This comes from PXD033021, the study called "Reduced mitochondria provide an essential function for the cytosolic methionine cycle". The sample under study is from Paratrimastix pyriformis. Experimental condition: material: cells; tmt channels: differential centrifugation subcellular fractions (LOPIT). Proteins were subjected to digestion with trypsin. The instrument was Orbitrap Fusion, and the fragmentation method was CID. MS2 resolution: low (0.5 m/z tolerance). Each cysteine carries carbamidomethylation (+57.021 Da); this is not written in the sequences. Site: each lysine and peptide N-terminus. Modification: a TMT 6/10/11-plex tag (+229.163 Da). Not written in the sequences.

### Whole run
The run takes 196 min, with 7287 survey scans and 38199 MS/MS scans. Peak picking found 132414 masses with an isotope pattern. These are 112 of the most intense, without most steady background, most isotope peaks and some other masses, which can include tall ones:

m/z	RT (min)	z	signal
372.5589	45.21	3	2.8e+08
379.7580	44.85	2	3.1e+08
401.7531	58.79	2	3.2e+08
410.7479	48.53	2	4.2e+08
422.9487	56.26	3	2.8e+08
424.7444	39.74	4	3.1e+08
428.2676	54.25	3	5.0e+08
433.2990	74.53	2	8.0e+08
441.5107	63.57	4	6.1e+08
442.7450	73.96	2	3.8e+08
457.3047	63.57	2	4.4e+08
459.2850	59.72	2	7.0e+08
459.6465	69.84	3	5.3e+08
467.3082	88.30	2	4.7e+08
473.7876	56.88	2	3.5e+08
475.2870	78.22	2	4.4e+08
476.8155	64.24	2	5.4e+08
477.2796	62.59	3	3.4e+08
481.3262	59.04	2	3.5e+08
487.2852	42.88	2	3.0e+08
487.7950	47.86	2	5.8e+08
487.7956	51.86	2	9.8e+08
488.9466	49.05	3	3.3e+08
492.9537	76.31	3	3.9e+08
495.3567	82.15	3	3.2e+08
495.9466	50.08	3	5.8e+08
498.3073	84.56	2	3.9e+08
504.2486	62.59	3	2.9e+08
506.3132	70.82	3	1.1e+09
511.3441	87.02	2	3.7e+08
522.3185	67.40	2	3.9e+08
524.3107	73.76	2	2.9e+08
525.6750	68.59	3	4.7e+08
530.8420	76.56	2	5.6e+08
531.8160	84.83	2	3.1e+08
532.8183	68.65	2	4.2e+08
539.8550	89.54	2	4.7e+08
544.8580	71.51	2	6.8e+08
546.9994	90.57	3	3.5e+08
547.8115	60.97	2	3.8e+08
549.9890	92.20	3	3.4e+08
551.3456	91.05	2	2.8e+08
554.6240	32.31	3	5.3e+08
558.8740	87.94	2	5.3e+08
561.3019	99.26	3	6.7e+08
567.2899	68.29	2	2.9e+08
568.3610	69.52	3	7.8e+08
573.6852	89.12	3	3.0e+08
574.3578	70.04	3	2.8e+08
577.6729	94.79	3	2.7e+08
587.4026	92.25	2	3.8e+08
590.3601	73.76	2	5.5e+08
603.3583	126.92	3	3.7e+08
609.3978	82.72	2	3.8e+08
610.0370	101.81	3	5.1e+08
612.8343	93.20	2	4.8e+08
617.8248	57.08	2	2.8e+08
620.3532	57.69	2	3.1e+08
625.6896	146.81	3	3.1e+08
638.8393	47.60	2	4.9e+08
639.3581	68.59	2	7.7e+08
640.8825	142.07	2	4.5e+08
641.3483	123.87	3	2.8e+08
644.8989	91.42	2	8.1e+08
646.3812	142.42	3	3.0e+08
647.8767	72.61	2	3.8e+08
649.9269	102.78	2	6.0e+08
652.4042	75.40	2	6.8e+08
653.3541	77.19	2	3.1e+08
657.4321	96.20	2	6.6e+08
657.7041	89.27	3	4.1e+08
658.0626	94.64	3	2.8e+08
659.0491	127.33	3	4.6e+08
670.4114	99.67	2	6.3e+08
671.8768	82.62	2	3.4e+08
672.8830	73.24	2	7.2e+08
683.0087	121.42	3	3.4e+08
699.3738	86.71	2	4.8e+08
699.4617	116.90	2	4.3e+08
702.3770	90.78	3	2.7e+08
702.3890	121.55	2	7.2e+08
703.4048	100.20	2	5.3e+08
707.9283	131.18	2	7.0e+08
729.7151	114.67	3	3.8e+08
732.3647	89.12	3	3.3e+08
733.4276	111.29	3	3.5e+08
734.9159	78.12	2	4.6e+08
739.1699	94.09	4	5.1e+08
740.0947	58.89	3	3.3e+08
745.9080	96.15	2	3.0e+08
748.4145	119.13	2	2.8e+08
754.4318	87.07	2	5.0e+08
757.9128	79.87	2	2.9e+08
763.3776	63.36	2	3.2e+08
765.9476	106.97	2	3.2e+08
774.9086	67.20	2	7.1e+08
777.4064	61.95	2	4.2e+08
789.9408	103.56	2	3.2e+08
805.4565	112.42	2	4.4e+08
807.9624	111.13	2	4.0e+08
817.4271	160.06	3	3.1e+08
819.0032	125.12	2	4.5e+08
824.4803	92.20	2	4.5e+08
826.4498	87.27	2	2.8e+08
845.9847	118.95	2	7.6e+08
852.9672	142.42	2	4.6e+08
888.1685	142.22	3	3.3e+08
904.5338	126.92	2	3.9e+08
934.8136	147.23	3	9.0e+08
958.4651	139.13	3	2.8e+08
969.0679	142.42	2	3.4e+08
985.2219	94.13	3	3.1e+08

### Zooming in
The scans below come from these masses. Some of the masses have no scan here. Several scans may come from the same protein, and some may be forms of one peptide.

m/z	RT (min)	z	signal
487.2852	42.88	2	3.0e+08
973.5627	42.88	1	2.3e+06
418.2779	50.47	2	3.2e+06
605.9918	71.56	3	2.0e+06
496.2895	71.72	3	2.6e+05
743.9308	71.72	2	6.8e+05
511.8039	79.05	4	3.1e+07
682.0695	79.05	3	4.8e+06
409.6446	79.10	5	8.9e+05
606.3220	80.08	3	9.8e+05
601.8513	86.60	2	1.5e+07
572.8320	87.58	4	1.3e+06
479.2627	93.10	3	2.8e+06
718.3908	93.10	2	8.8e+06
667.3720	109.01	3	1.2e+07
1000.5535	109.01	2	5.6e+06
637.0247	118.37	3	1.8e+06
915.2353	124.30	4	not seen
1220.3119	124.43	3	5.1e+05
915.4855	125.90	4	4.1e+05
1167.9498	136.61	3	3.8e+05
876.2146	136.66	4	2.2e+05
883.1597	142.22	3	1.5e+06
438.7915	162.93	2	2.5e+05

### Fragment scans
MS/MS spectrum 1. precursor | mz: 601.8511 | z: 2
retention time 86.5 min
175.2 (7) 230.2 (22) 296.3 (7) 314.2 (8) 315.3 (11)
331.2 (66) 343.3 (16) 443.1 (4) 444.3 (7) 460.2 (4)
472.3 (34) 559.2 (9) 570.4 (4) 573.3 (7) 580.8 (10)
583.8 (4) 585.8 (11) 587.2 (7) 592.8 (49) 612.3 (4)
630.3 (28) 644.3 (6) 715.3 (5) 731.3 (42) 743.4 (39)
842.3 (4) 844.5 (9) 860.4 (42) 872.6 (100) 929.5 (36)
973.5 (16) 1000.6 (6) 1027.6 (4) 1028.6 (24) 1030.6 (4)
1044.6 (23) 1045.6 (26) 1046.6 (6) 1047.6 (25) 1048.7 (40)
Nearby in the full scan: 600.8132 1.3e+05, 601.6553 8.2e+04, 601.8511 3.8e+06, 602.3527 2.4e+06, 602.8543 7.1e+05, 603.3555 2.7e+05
Call: LESALEGVR (prob. 99%)
Source protein: rRNA metabolism protein (PAPYR_4666, A0ABQ8UPC4)
Labelled peaks:
175.2 (7)[y1+] 230.2 (22)[?] 296.3 (7)[?] 314.2 (8)[?] 315.3 (11)[a1+]
331.2 (66)[y3+] 343.3 (16)[b1+] 443.1 (4)[?] 444.3 (7)[a2+] 460.2 (4)[y4+]
472.3 (34)[b2+] 559.2 (9)[b3+] 570.4 (4)[?] 573.3 (7)[y5+] 580.8 (10)[?]
583.8 (4)[?] 585.8 (11)[?] 587.2 (7)[?] 592.8 (49)[parent-H2O++] 612.3 (4)[b4-H2O+]
630.3 (28)[b4+] 644.3 (6)[y6+] 715.3 (5)[?] 731.3 (42)[y7+] 743.4 (39)[b5+]
842.3 (4)[y8-H2O+] 844.5 (9)[a6+] 860.4 (42)[y8+] 872.6 (100)[b6+] 929.5 (36)[b7+]
973.5 (16)[?] 1000.6 (6)[a8+] 1027.6 (4)[?] 1028.6 (24)[b8+] 1030.6 (4)[?]
1044.6 (23)[?] 1045.6 (26)[?] 1046.6 (6)[?] 1047.6 (25)[?] 1048.7 (40)[?]

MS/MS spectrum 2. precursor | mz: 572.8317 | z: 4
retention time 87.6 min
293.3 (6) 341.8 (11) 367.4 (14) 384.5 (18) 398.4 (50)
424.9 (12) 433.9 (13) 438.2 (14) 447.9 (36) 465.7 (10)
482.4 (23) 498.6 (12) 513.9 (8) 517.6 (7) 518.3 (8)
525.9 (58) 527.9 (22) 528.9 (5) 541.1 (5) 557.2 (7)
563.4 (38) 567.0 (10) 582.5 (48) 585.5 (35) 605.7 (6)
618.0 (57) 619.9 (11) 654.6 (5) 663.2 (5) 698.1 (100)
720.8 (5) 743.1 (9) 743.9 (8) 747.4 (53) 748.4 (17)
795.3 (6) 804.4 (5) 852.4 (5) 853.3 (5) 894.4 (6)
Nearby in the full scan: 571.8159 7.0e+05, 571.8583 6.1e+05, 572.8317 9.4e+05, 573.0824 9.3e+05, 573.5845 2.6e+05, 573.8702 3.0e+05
Call: AHFPIVCAISDDKK (prob. 99%)
Source protein: 60S ribosomal protein L9 (PAPYR_7380, A0ABQ8UD58)
Labelled peaks:
293.3 (6)[b3++] 341.8 (11)[b4++] 367.4 (14)[y2++] 384.5 (18)[?] 398.4 (50)[b5++]
424.9 (12)[y3++] 433.9 (13)[?] 438.2 (14)[b2+] 447.9 (36)[b6++] 465.7 (10)[y8+++]
482.4 (23)[y4++] 498.6 (12)[y9+++] 513.9 (8)[?] 517.6 (7)[?] 518.3 (8)[?]
525.9 (58)[y5++] 527.9 (22)[b7++] 528.9 (5)[?] 541.1 (5)[?] 557.2 (7)[a3+]
563.4 (38)[b8++] 567.0 (10)[?] 582.5 (48)[y6++] 585.5 (35)[b3+] 605.7 (6)[?]
618.0 (57)[y7++] 619.9 (11)[b9++] 654.6 (5)[?] 663.2 (5)[?] 698.1 (100)[y8++]
720.8 (5)[b11++] 743.1 (9)[?] 743.9 (8)[?] 747.4 (53)[y9++] 748.4 (17)[?]
795.3 (6)[?] 804.4 (5)[?] 852.4 (5)[y11++] 853.3 (5)[?] 894.4 (6)[b6+]

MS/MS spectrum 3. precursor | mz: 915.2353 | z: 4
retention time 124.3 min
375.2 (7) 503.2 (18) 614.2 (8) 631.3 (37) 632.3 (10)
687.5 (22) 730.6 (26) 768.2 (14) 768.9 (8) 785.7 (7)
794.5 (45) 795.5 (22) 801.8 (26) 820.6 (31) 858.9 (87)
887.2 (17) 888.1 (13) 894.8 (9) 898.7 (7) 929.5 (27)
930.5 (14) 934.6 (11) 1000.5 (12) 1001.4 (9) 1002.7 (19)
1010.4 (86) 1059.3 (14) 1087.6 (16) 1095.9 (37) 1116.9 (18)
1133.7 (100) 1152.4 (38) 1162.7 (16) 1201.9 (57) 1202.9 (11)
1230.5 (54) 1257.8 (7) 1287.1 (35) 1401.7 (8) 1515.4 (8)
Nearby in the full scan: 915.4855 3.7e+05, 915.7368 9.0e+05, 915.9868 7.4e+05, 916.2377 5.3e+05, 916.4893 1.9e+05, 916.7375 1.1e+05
Call: SENVKDEITIEGNDIDAVGLSAAQVQQISR (prob. 90%)
Source protein: 60S ribosomal protein L9 (PAPYR_7380, A0ABQ8UD58)
Labelled peaks:
375.2 (7)[y3+] 503.2 (18)[y4+] 614.2 (8)[y5-NH3+] 631.3 (37)[y5+] 632.3 (10)[y5+ iso1]
687.5 (22)[b8++] 730.6 (26)[?] 768.2 (14)[?] 768.9 (8)[?] 785.7 (7)[?]
794.5 (45)[b10++] 795.5 (22)[?] 801.8 (26)[?] 820.6 (31)[?] 858.9 (87)[b11++]
887.2 (17)[?] 888.1 (13)[?] 894.8 (9)[?] 898.7 (7)[?] 929.5 (27)[y8+]
930.5 (14)[y8+ iso1] 934.6 (11)[?] 1000.5 (12)[y9+] 1001.4 (9)[y9+ iso1] 1002.7 (19)[?]
1010.4 (86)[?] 1059.3 (14)[?] 1087.6 (16)[y10+] 1095.9 (37)[?] 1116.9 (18)[?]
1133.7 (100)[?] 1152.4 (38)[?] 1162.7 (16)[?] 1201.9 (57)[?] 1202.9 (11)[?]
1230.5 (54)[?] 1257.8 (7)[y12+] 1287.1 (35)[?] 1401.7 (8)[?] 1515.4 (8)[?]

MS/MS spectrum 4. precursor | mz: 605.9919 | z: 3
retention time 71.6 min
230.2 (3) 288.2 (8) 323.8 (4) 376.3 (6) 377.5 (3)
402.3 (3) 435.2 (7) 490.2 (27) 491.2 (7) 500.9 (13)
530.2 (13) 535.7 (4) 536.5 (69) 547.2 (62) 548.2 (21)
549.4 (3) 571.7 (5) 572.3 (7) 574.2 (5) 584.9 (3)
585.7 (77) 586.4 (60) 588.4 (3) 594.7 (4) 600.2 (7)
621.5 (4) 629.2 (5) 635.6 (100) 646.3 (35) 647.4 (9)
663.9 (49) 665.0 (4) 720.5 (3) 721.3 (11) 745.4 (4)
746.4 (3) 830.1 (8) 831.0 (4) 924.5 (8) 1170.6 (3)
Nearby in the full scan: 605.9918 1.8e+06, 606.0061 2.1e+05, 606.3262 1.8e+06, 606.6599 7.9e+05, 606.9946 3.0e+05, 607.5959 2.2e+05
Call: HCNLDMAVVGNK (prob. 99%)
Source protein: 60S ribosomal protein L9 (PAPYR_7380, A0ABQ8UD58)
Labelled peaks:
230.2 (3)[?] 288.2 (8)[?] 323.8 (4)[y4++] 376.3 (6)[y1+] 377.5 (3)[?]
402.3 (3)[?] 435.2 (7)[b5++] 490.2 (27)[y2+] 491.2 (7)[y2+ iso1] 500.9 (13)[b6++]
530.2 (13)[y3-NH3+] 535.7 (4)[?] 536.5 (69)[b7++] 547.2 (62)[y3+] 548.2 (21)[y3+ iso1]
549.4 (3)[?] 571.7 (5)[?] 572.3 (7)[?] 574.2 (5)[?] 584.9 (3)[?]
585.7 (77)[b8++] 586.4 (60)[?] 588.4 (3)[y9++] 594.7 (4)[?] 600.2 (7)[?]
621.5 (4)[?] 629.2 (5)[y4-NH3+] 635.6 (100)[b9++] 646.3 (35)[y4+] 647.4 (9)[y4+ iso1]
663.9 (49)[b10++] 665.0 (4)[?] 720.5 (3)[?] 721.3 (11)[b11++] 745.4 (4)[y5+]
746.4 (3)[y5+ iso1] 830.1 (8)[?] 831.0 (4)[?] 924.5 (8)[?] 1170.6 (3)[b8+]

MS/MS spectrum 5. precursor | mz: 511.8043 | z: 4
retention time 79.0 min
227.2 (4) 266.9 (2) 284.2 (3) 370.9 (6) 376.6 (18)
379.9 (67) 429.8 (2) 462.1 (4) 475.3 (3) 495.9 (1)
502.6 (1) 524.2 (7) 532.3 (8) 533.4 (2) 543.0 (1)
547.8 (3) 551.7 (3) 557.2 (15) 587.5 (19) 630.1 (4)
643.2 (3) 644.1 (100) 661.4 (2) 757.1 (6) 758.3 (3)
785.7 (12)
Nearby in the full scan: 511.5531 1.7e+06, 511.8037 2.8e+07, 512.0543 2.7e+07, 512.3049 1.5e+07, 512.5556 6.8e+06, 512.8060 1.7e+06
Call: LLHAHDSVAIPEGVK (prob. 99%)
Source protein: 60S ribosomal protein L9 (PAPYR_7380, A0ABQ8UD58)
Labelled peaks:
227.2 (4)[?] 266.9 (2)[?] 284.2 (3)[?] 370.9 (6)[?] 376.6 (18)[?]
379.9 (67)[y5++] 429.8 (2)[?] 462.1 (4)[?] 475.3 (3)[y2+] 495.9 (1)[?]
502.6 (1)[?] 524.2 (7)[?] 532.3 (8)[y3+] 533.4 (2)[y3+ iso1] 543.0 (1)[?]
547.8 (3)[?] 551.7 (3)[?] 557.2 (15)[b14+++] 587.5 (19)[b9++] 630.1 (4)[?]
643.2 (3)[?] 644.1 (100)[b10++] 661.4 (2)[y4+] 757.1 (6)[b12++] 758.3 (3)[?]
785.7 (12)[b13++]

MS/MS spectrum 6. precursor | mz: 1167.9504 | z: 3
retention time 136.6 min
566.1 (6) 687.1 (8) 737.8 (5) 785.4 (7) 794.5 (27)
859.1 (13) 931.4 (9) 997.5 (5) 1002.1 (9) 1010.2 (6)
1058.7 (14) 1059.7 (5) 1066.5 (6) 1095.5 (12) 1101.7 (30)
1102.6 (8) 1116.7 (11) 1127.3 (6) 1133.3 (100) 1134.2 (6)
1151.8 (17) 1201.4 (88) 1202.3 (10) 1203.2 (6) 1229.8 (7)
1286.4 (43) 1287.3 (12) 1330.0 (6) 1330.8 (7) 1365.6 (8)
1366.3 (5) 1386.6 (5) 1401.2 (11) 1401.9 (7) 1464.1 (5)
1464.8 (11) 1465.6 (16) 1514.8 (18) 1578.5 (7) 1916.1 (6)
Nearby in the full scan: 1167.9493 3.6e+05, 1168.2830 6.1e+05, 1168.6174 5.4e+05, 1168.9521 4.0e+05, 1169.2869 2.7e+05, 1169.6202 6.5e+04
Compared with scan 3, the neutral mass is about 156.08 Da lighter. Recurring here: scan 3's b10++ and b11++. Shifted by that mass: that scan's y10+ to 931.4 (y9+ here), y12+ to 1101.7 (y11+ here).
Call: SENVKDEITIEGNDIDAVGLSAAQVQQIS (prob. 99%)
Source protein: 60S ribosomal protein L9 (PAPYR_7380, A0ABQ8UD58)
Labelled peaks:
566.1 (6)[?] 687.1 (8)[?] 737.8 (5)[?] 785.4 (7)[?] 794.5 (27)[b10++]
859.1 (13)[b11++] 931.4 (9)[y9+] 997.5 (5)[?] 1002.1 (9)[b14++] 1010.2 (6)[?]
1058.7 (14)[b15++] 1059.7 (5)[?] 1066.5 (6)[?] 1095.5 (12)[?] 1101.7 (30)[y11+]
1102.6 (8)[y11+ iso1] 1116.7 (11)[?] 1127.3 (6)[?] 1133.3 (100)[?] 1134.2 (6)[?]
1151.8 (17)[b17++] 1201.4 (88)[b18++] 1202.3 (10)[?] 1203.2 (6)[?] 1229.8 (7)[b19++]
1286.4 (43)[b20++] 1287.3 (12)[?] 1330.0 (6)[b21++] 1330.8 (7)[?] 1365.6 (8)[b22++]
1366.3 (5)[?] 1386.6 (5)[y14+] 1401.2 (11)[b23++] 1401.9 (7)[?] 1464.1 (5)[?]
1464.8 (11)[b24++] 1465.6 (16)[?] 1514.8 (18)[b25++] 1578.5 (7)[b26++] 1916.1 (6)[?]

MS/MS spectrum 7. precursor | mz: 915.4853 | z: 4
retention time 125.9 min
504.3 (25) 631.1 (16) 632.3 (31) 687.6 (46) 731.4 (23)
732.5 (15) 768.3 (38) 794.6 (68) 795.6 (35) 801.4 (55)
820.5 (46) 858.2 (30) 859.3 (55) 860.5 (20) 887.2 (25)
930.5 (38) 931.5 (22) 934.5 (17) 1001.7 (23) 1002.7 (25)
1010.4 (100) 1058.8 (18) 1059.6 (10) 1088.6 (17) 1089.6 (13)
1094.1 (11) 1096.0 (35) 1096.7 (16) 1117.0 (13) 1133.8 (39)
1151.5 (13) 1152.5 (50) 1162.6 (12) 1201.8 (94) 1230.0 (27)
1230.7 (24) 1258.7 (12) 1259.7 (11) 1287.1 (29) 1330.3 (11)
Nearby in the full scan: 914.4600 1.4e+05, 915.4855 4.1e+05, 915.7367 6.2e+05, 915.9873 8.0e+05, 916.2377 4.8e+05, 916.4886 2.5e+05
Against scan 6, the neutral mass is about 157.08 Da heavier. The peaks in common include scan 6's b10++, b15++, b17++ and b19++. Shifted by that mass: scan 6's y9+ to 1088.6 (y10+ here), y11+ to 1258.7 (y12+ here).
Call: SENVKDEITIEGNDIDAVGLSAAQVQQ(deam)ISR (prob. 80%); alternatively SENVKDEITIEGNDIDAVGLSAAQVQ(deam)QISR (prob. 15%)
Localization is not certain.
Source protein: 60S ribosomal protein L9 (PAPYR_7380, A0ABQ8UD58)
Labelled peaks, assuming the first:
504.3 (25)[y4+] 631.1 (16)[b7++] 632.3 (31)[y5+] 687.6 (46)[b8++] 731.4 (23)[y6+]
732.5 (15)[?] 768.3 (38)[?] 794.6 (68)[b10++] 795.6 (35)[?] 801.4 (55)[?]
820.5 (46)[?] 858.2 (30)[?] 859.3 (55)[y7+ or b11++] 860.5 (20)[?] 887.2 (25)[?]
930.5 (38)[y8+] 931.5 (22)[y8+ iso1] 934.5 (17)[?] 1001.7 (23)[y9+] 1002.7 (25)[?]
1010.4 (100)[?] 1058.8 (18)[b15++] 1059.6 (10)[?] 1088.6 (17)[y10+] 1089.6 (13)[y10+ iso1]
1094.1 (11)[?] 1096.0 (35)[?] 1096.7 (16)[?] 1117.0 (13)[?] 1133.8 (39)[?]
1151.5 (13)[b17++] 1152.5 (50)[?] 1162.6 (12)[?] 1201.8 (94)[y11+] 1230.0 (27)[b19++]
1230.7 (24)[?] 1258.7 (12)[y12+] 1259.7 (11)[y12+ iso1] 1287.1 (29)[?] 1330.3 (11)[?]

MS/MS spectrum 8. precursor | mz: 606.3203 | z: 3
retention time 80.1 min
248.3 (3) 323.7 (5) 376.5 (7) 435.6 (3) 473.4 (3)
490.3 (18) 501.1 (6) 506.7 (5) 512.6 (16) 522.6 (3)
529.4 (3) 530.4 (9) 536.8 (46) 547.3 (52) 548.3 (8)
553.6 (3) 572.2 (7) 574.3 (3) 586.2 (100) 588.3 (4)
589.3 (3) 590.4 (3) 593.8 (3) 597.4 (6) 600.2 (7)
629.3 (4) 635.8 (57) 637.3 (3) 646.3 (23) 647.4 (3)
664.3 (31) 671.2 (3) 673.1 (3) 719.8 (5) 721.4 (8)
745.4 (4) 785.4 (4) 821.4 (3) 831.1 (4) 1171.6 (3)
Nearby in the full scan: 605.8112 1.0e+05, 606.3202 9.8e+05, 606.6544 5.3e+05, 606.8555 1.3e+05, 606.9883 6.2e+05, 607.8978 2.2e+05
Relative to scan 4, this peptide measures about 0.99 Da heavier. Recurring here: that scan's b10++, b11++, y2+, y3+, y4+, y4++, y5+ and y9++.
Call: HCN(deam)LDMAVVGNK (prob. 95%)
Source protein: 60S ribosomal protein L9 (PAPYR_7380, A0ABQ8UD58)
Labelled peaks:
248.3 (3)[?] 323.7 (5)[y4++] 376.5 (7)[?] 435.6 (3)[?] 473.4 (3)[y2-NH3+]
490.3 (18)[y2+] 501.1 (6)[b6++] 506.7 (5)[?] 512.6 (16)[?] 522.6 (3)[?]
529.4 (3)[y3-H2O+] 530.4 (9)[y3-NH3+] 536.8 (46)[b7++] 547.3 (52)[y3+] 548.3 (8)[y3+ iso1]
553.6 (3)[?] 572.2 (7)[?] 574.3 (3)[?] 586.2 (100)[b8++] 588.3 (4)[y9++]
589.3 (3)[?] 590.4 (3)[?] 593.8 (3)[?] 597.4 (6)[?] 600.2 (7)[?]
629.3 (4)[y4-NH3+] 635.8 (57)[b9++] 637.3 (3)[?] 646.3 (23)[y4+] 647.4 (3)[y4+ iso1]
664.3 (31)[b10++] 671.2 (3)[?] 673.1 (3)[?] 719.8 (5)[?] 721.4 (8)[b11++]
745.4 (4)[y5+] 785.4 (4)[?] 821.4 (3)[?] 831.1 (4)[?] 1171.6 (3)[b8+]

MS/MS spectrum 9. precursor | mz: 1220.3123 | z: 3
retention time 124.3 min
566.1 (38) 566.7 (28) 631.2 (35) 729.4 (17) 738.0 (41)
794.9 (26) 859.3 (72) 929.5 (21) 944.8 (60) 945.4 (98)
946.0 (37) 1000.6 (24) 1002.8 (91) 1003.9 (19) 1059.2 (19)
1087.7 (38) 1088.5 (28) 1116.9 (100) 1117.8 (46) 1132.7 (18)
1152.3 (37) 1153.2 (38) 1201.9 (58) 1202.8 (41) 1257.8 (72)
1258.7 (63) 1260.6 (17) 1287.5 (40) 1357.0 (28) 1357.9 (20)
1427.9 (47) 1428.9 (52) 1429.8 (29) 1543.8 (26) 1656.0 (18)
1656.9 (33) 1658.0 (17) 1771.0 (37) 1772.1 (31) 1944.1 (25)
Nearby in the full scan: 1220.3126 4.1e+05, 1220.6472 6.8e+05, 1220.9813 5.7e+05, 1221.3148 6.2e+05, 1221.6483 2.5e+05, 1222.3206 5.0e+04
Call: SEN(deam)VKDEITIEGNDIDAVGLSAAQVQQISR (prob. 40%); alternatively SENVKDEITIEGN(deam)DIDAVGLSAAQVQQISR (prob. 35%); alternatively another sequence or form (prob. 25%)
Localization is not certain.
Source protein: 60S ribosomal protein L9 (PAPYR_7380, A0ABQ8UD58), if the peptide is right
Labelled peaks, assuming the first:
566.1 (38)[?] 566.7 (28)[b6++] 631.2 (35)[?] 729.4 (17)[b9-H2O++] 738.0 (41)[?]
794.9 (26)[b10++] 859.3 (72)[?] 929.5 (21)[y8+] 944.8 (60)[?] 945.4 (98)[b13++]
946.0 (37)[?] 1000.6 (24)[y9+] 1002.8 (91)[b14++] 1003.9 (19)[?] 1059.2 (19)[b15++]
1087.7 (38)[y10+] 1088.5 (28)[y10+ iso1] 1116.9 (100)[b16++] 1117.8 (46)[?] 1132.7 (18)[b6+]
1152.3 (37)[b17++] 1153.2 (38)[?] 1201.9 (58)[b18++] 1202.8 (41)[?] 1257.8 (72)[y12+]
1258.7 (63)[y12+ iso1] 1260.6 (17)[?] 1287.5 (40)[?] 1357.0 (28)[b22-H2O++ or y13+] 1357.9 (20)[?]
1427.9 (47)[y14+] 1428.9 (52)[y14+ iso1] 1429.8 (29)[?] 1543.8 (26)[?] 1656.0 (18)[y16+]
1656.9 (33)[?] 1658.0 (17)[?] 1771.0 (37)[y17+] 1772.1 (31)[y17+ iso1] 1944.1 (25)[?]

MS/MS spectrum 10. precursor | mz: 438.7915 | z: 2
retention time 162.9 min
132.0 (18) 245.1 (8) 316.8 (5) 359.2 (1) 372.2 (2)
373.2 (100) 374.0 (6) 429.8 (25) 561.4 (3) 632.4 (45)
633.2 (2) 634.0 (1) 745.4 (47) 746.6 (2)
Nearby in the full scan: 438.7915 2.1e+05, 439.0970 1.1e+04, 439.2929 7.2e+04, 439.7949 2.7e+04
Call: unknown

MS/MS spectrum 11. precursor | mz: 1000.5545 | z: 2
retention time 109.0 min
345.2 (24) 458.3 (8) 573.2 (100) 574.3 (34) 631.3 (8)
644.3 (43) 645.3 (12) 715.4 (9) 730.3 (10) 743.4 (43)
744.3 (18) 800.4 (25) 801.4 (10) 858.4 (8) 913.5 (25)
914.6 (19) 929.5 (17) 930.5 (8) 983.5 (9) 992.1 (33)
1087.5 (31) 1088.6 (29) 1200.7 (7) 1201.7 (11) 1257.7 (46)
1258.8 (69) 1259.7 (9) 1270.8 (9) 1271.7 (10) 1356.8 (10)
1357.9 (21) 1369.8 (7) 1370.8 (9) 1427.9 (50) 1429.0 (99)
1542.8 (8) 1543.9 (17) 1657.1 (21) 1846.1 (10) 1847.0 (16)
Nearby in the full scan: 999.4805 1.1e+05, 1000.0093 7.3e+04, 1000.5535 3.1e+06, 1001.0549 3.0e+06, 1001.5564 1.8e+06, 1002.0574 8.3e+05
Relative to scan 3, the neutral mass is about 1657.82 Da lighter. Recurring here: scan 3's y5+, y8+, y10+ and y12+.
Call: DIDAVGLSAAQVQQISR (prob. 99%)
Source protein: 60S ribosomal protein L9 (PAPYR_7380, A0ABQ8UD58)
Labelled peaks:
345.2 (24)[b1+] 458.3 (8)[b2+] 573.2 (100)[b3+] 574.3 (34)[b3+ iso1] 631.3 (8)[y5+]
644.3 (43)[b4+] 645.3 (12)[b4+ iso1] 715.4 (9)[a5+] 730.3 (10)[y6+] 743.4 (43)[b5+]
744.3 (18)[b5+ iso1] 800.4 (25)[b6+] 801.4 (10)[b6+ iso1] 858.4 (8)[y7+] 913.5 (25)[b7+]
914.6 (19)[?] 929.5 (17)[y8+] 930.5 (8)[y8+ iso1] 983.5 (9)[y9-NH3+] 992.1 (33)[?]
1087.5 (31)[y10+] 1088.6 (29)[?] 1200.7 (7)[y11+] 1201.7 (11)[?] 1257.7 (46)[y12+]
1258.8 (69)[?] 1259.7 (9)[?] 1270.8 (9)[b11+] 1271.7 (10)[?] 1356.8 (10)[y13+]
1357.9 (21)[?] 1369.8 (7)[b12+] 1370.8 (9)[?] 1427.9 (50)[y14+] 1429.0 (99)[?]
1542.8 (8)[y15+] 1543.9 (17)[?] 1657.1 (21)[?] 1846.1 (10)[?] 1847.0 (16)[?]

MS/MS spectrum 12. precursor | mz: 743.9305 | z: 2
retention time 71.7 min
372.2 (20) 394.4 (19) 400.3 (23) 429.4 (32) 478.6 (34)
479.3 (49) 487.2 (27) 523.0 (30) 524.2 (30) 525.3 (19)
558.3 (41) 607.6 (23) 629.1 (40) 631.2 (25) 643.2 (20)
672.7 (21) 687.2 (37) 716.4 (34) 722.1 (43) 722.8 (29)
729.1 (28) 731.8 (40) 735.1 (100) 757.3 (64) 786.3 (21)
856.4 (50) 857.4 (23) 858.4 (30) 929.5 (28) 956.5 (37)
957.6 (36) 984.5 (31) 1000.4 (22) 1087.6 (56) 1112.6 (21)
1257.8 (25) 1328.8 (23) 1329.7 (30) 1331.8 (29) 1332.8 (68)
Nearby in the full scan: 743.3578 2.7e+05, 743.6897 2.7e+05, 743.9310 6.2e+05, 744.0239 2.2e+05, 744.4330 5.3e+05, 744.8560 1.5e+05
Relative to scan 11, this peptide measures about 513.25 Da lighter. The peaks in common include scan 11's y5+, y7+, y8+ and y10+. Shifted by that mass: that scan's b7+ to 400.3 (b2+ here), b11+ to 757.3 (b6+ here), b12+ to 856.4 (b7+ here).
Call: GLSAAQVQQISR (prob. 99%)
Source protein: 60S ribosomal protein L9 (PAPYR_7380, A0ABQ8UD58)
Labelled peaks:
372.2 (20)[a2+] 394.4 (19)[?] 400.3 (23)[b2+] 429.4 (32)[?] 478.6 (34)[?]
479.3 (49)[?] 487.2 (27)[b3+] 523.0 (30)[?] 524.2 (30)[?] 525.3 (19)[?]
558.3 (41)[b4+] 607.6 (23)[?] 629.1 (40)[?] 631.2 (25)[y5+] 643.2 (20)[?]
672.7 (21)[?] 687.2 (37)[?] 716.4 (34)[?] 722.1 (43)[?] 722.8 (29)[?]
729.1 (28)[?] 731.8 (40)[?] 735.1 (100)[parent-H2O++] 757.3 (64)[b6+] 786.3 (21)[?]
856.4 (50)[b7+] 857.4 (23)[b7+ iso1] 858.4 (30)[y7+] 929.5 (28)[y8+] 956.5 (37)[?]
957.6 (36)[?] 984.5 (31)[b8+] 1000.4 (22)[y9+] 1087.6 (56)[y10+] 1112.6 (21)[b9+]
1257.8 (25)[?] 1328.8 (23)[?] 1329.7 (30)[?] 1331.8 (29)[?] 1332.8 (68)[?]

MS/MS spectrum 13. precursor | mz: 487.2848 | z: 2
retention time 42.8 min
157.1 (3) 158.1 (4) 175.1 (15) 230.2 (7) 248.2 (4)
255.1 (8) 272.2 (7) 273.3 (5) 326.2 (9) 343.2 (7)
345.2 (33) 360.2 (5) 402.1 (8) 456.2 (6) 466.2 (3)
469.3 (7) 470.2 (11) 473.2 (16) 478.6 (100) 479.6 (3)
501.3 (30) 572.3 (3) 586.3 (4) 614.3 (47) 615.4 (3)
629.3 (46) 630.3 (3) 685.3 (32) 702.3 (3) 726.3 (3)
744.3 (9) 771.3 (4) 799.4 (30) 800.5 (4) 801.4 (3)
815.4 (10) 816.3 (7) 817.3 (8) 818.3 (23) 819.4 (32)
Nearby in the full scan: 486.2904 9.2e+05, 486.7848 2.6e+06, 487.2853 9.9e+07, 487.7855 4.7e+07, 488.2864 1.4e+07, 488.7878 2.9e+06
Call: DGVIANR (prob. 99%)
Source protein: 60S ribosomal protein L9 (PAPYR_7380, A0ABQ8UD58)
Labelled peaks:
157.1 (3)[y1-H2O+] 158.1 (4)[y1-NH3+] 175.1 (15)[y1+] 230.2 (7)[?] 248.2 (4)[?]
255.1 (8)[?] 272.2 (7)[y2-NH3+] 273.3 (5)[?] 326.2 (9)[?] 343.2 (7)[y3-NH3+]
345.2 (33)[b1+] 360.2 (5)[y3+] 402.1 (8)[b2+] 456.2 (6)[y4-NH3+] 466.2 (3)[?]
469.3 (7)[?] 470.2 (11)[?] 473.2 (16)[y4+ or a3+] 478.6 (100)[parent-H2O++] 479.6 (3)[?]
501.3 (30)[b3+] 572.3 (3)[y5+] 586.3 (4)[?] 614.3 (47)[b4+] 615.4 (3)[b4+ iso1]
629.3 (46)[y6+] 630.3 (3)[y6+ iso1] 685.3 (32)[b5+] 702.3 (3)[?] 726.3 (3)[?]
744.3 (9)[?] 771.3 (4)[?] 799.4 (30)[b6+] 800.5 (4)[b6+ iso1] 801.4 (3)[?]
815.4 (10)[?] 816.3 (7)[?] 817.3 (8)[?] 818.3 (23)[?] 819.4 (32)[?]

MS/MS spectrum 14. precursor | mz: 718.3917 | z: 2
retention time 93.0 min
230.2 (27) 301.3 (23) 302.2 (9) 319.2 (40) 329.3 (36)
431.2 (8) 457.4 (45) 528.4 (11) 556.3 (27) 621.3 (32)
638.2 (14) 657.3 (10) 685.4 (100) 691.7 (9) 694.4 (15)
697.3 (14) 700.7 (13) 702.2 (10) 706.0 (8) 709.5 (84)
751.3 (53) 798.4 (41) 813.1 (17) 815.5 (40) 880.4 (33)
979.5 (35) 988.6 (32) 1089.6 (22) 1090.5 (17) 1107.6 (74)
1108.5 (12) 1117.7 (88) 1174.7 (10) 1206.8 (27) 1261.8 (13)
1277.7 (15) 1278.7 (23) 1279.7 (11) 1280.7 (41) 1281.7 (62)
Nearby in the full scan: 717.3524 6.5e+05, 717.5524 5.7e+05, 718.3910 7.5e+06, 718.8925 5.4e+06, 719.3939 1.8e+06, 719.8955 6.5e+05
Call: VQVELW(kyn)EGSR (prob. 90%)
Source protein: 60S ribosomal protein L9 (PAPYR_7380, A0ABQ8UD58)
Labelled peaks:
230.2 (27)[?] 301.3 (23)[a1+] 302.2 (9)[?] 319.2 (40)[y3+] 329.3 (36)[b1+]
431.2 (8)[y4-NH3+] 457.4 (45)[b2+] 528.4 (11)[a3+] 556.3 (27)[b3+] 621.3 (32)[y5-NH3+]
638.2 (14)[y5+] 657.3 (10)[?] 685.4 (100)[b4+] 691.7 (9)[?] 694.4 (15)[?]
697.3 (14)[?] 700.7 (13)[?] 702.2 (10)[?] 706.0 (8)[?] 709.5 (84)[parent-H2O++]
751.3 (53)[y6+] 798.4 (41)[b5+] 813.1 (17)[?] 815.5 (40)[?] 880.4 (33)[y7+]
979.5 (35)[y8+] 988.6 (32)[b6+] 1089.6 (22)[y9-H2O+ or a7+] 1090.5 (17)[?] 1107.6 (74)[y9+]
1108.5 (12)[y9+ iso1] 1117.7 (88)[b7+] 1174.7 (10)[b8+] 1206.8 (27)[?] 1261.8 (13)[b9+]
1277.7 (15)[?] 1278.7 (23)[?] 1279.7 (11)[?] 1280.7 (41)[?] 1281.7 (62)[?]

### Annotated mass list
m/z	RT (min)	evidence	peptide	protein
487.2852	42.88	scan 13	DGVIANR	60S ribosomal protein L9 (A0ABQ8UD58)
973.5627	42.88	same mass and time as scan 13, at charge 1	DGVIANR	60S ribosomal protein L9 (A0ABQ8UD58)
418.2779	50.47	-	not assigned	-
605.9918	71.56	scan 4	HCNLDMAVVGNK	60S ribosomal protein L9 (A0ABQ8UD58)
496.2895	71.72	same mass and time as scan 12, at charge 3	GLSAAQVQQISR	60S ribosomal protein L9 (A0ABQ8UD58)
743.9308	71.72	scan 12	GLSAAQVQQISR	60S ribosomal protein L9 (A0ABQ8UD58)
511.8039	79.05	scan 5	LLHAHDSVAIPEGVK	60S ribosomal protein L9 (A0ABQ8UD58)
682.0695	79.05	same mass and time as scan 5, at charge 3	LLHAHDSVAIPEGVK	60S ribosomal protein L9 (A0ABQ8UD58)
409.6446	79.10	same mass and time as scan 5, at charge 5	LLHAHDSVAIPEGVK	60S ribosomal protein L9 (A0ABQ8UD58)
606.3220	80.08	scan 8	HCN(deam)LDMAVVGNK	60S ribosomal protein L9 (A0ABQ8UD58)
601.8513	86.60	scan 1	LESALEGVR	rRNA metabolism protein (A0ABQ8UPC4)
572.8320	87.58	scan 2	AHFPIVCAISDDKK	60S ribosomal protein L9 (A0ABQ8UD58)
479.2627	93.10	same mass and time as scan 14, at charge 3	VQVELW(kyn)EGSR	60S ribosomal protein L9 (A0ABQ8UD58)
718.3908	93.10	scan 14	VQVELW(kyn)EGSR	60S ribosomal protein L9 (A0ABQ8UD58)
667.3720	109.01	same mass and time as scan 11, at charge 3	DIDAVGLSAAQVQQISR	60S ribosomal protein L9 (A0ABQ8UD58)
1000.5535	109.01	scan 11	DIDAVGLSAAQVQQISR	60S ribosomal protein L9 (A0ABQ8UD58)
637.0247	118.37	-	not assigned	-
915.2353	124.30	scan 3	SENVKDEITIEGNDIDAVGLSAAQVQQISR	60S ribosomal protein L9 (A0ABQ8UD58)
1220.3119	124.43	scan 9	SEN(deam)VKDEITIEGNDIDAVGLSAAQVQQISR (only a guess)	60S ribosomal protein L9 (A0ABQ8UD58), if the peptide is right
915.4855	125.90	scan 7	SENVKDEITIEGNDIDAVGLSAAQVQQ(deam)ISR (site uncertain)	60S ribosomal protein L9 (A0ABQ8UD58)
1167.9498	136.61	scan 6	SENVKDEITIEGNDIDAVGLSAAQVQQIS	60S ribosomal protein L9 (A0ABQ8UD58)
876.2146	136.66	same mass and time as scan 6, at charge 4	SENVKDEITIEGNDIDAVGLSAAQVQQIS	60S ribosomal protein L9 (A0ABQ8UD58)
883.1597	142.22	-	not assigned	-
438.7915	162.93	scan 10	not assigned	-

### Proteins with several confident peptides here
- Scans 2, 3, 4, 5, 6, 7, 8, 11, 12, 13 and 14: 9 peptides of 60S ribosomal protein L9 (PAPYR_7380, A0ABQ8UD58). These scans cover residues 3-17, 40-61, 94-107 and 127-163 of its 187 residues. Scan 9 may belong here too.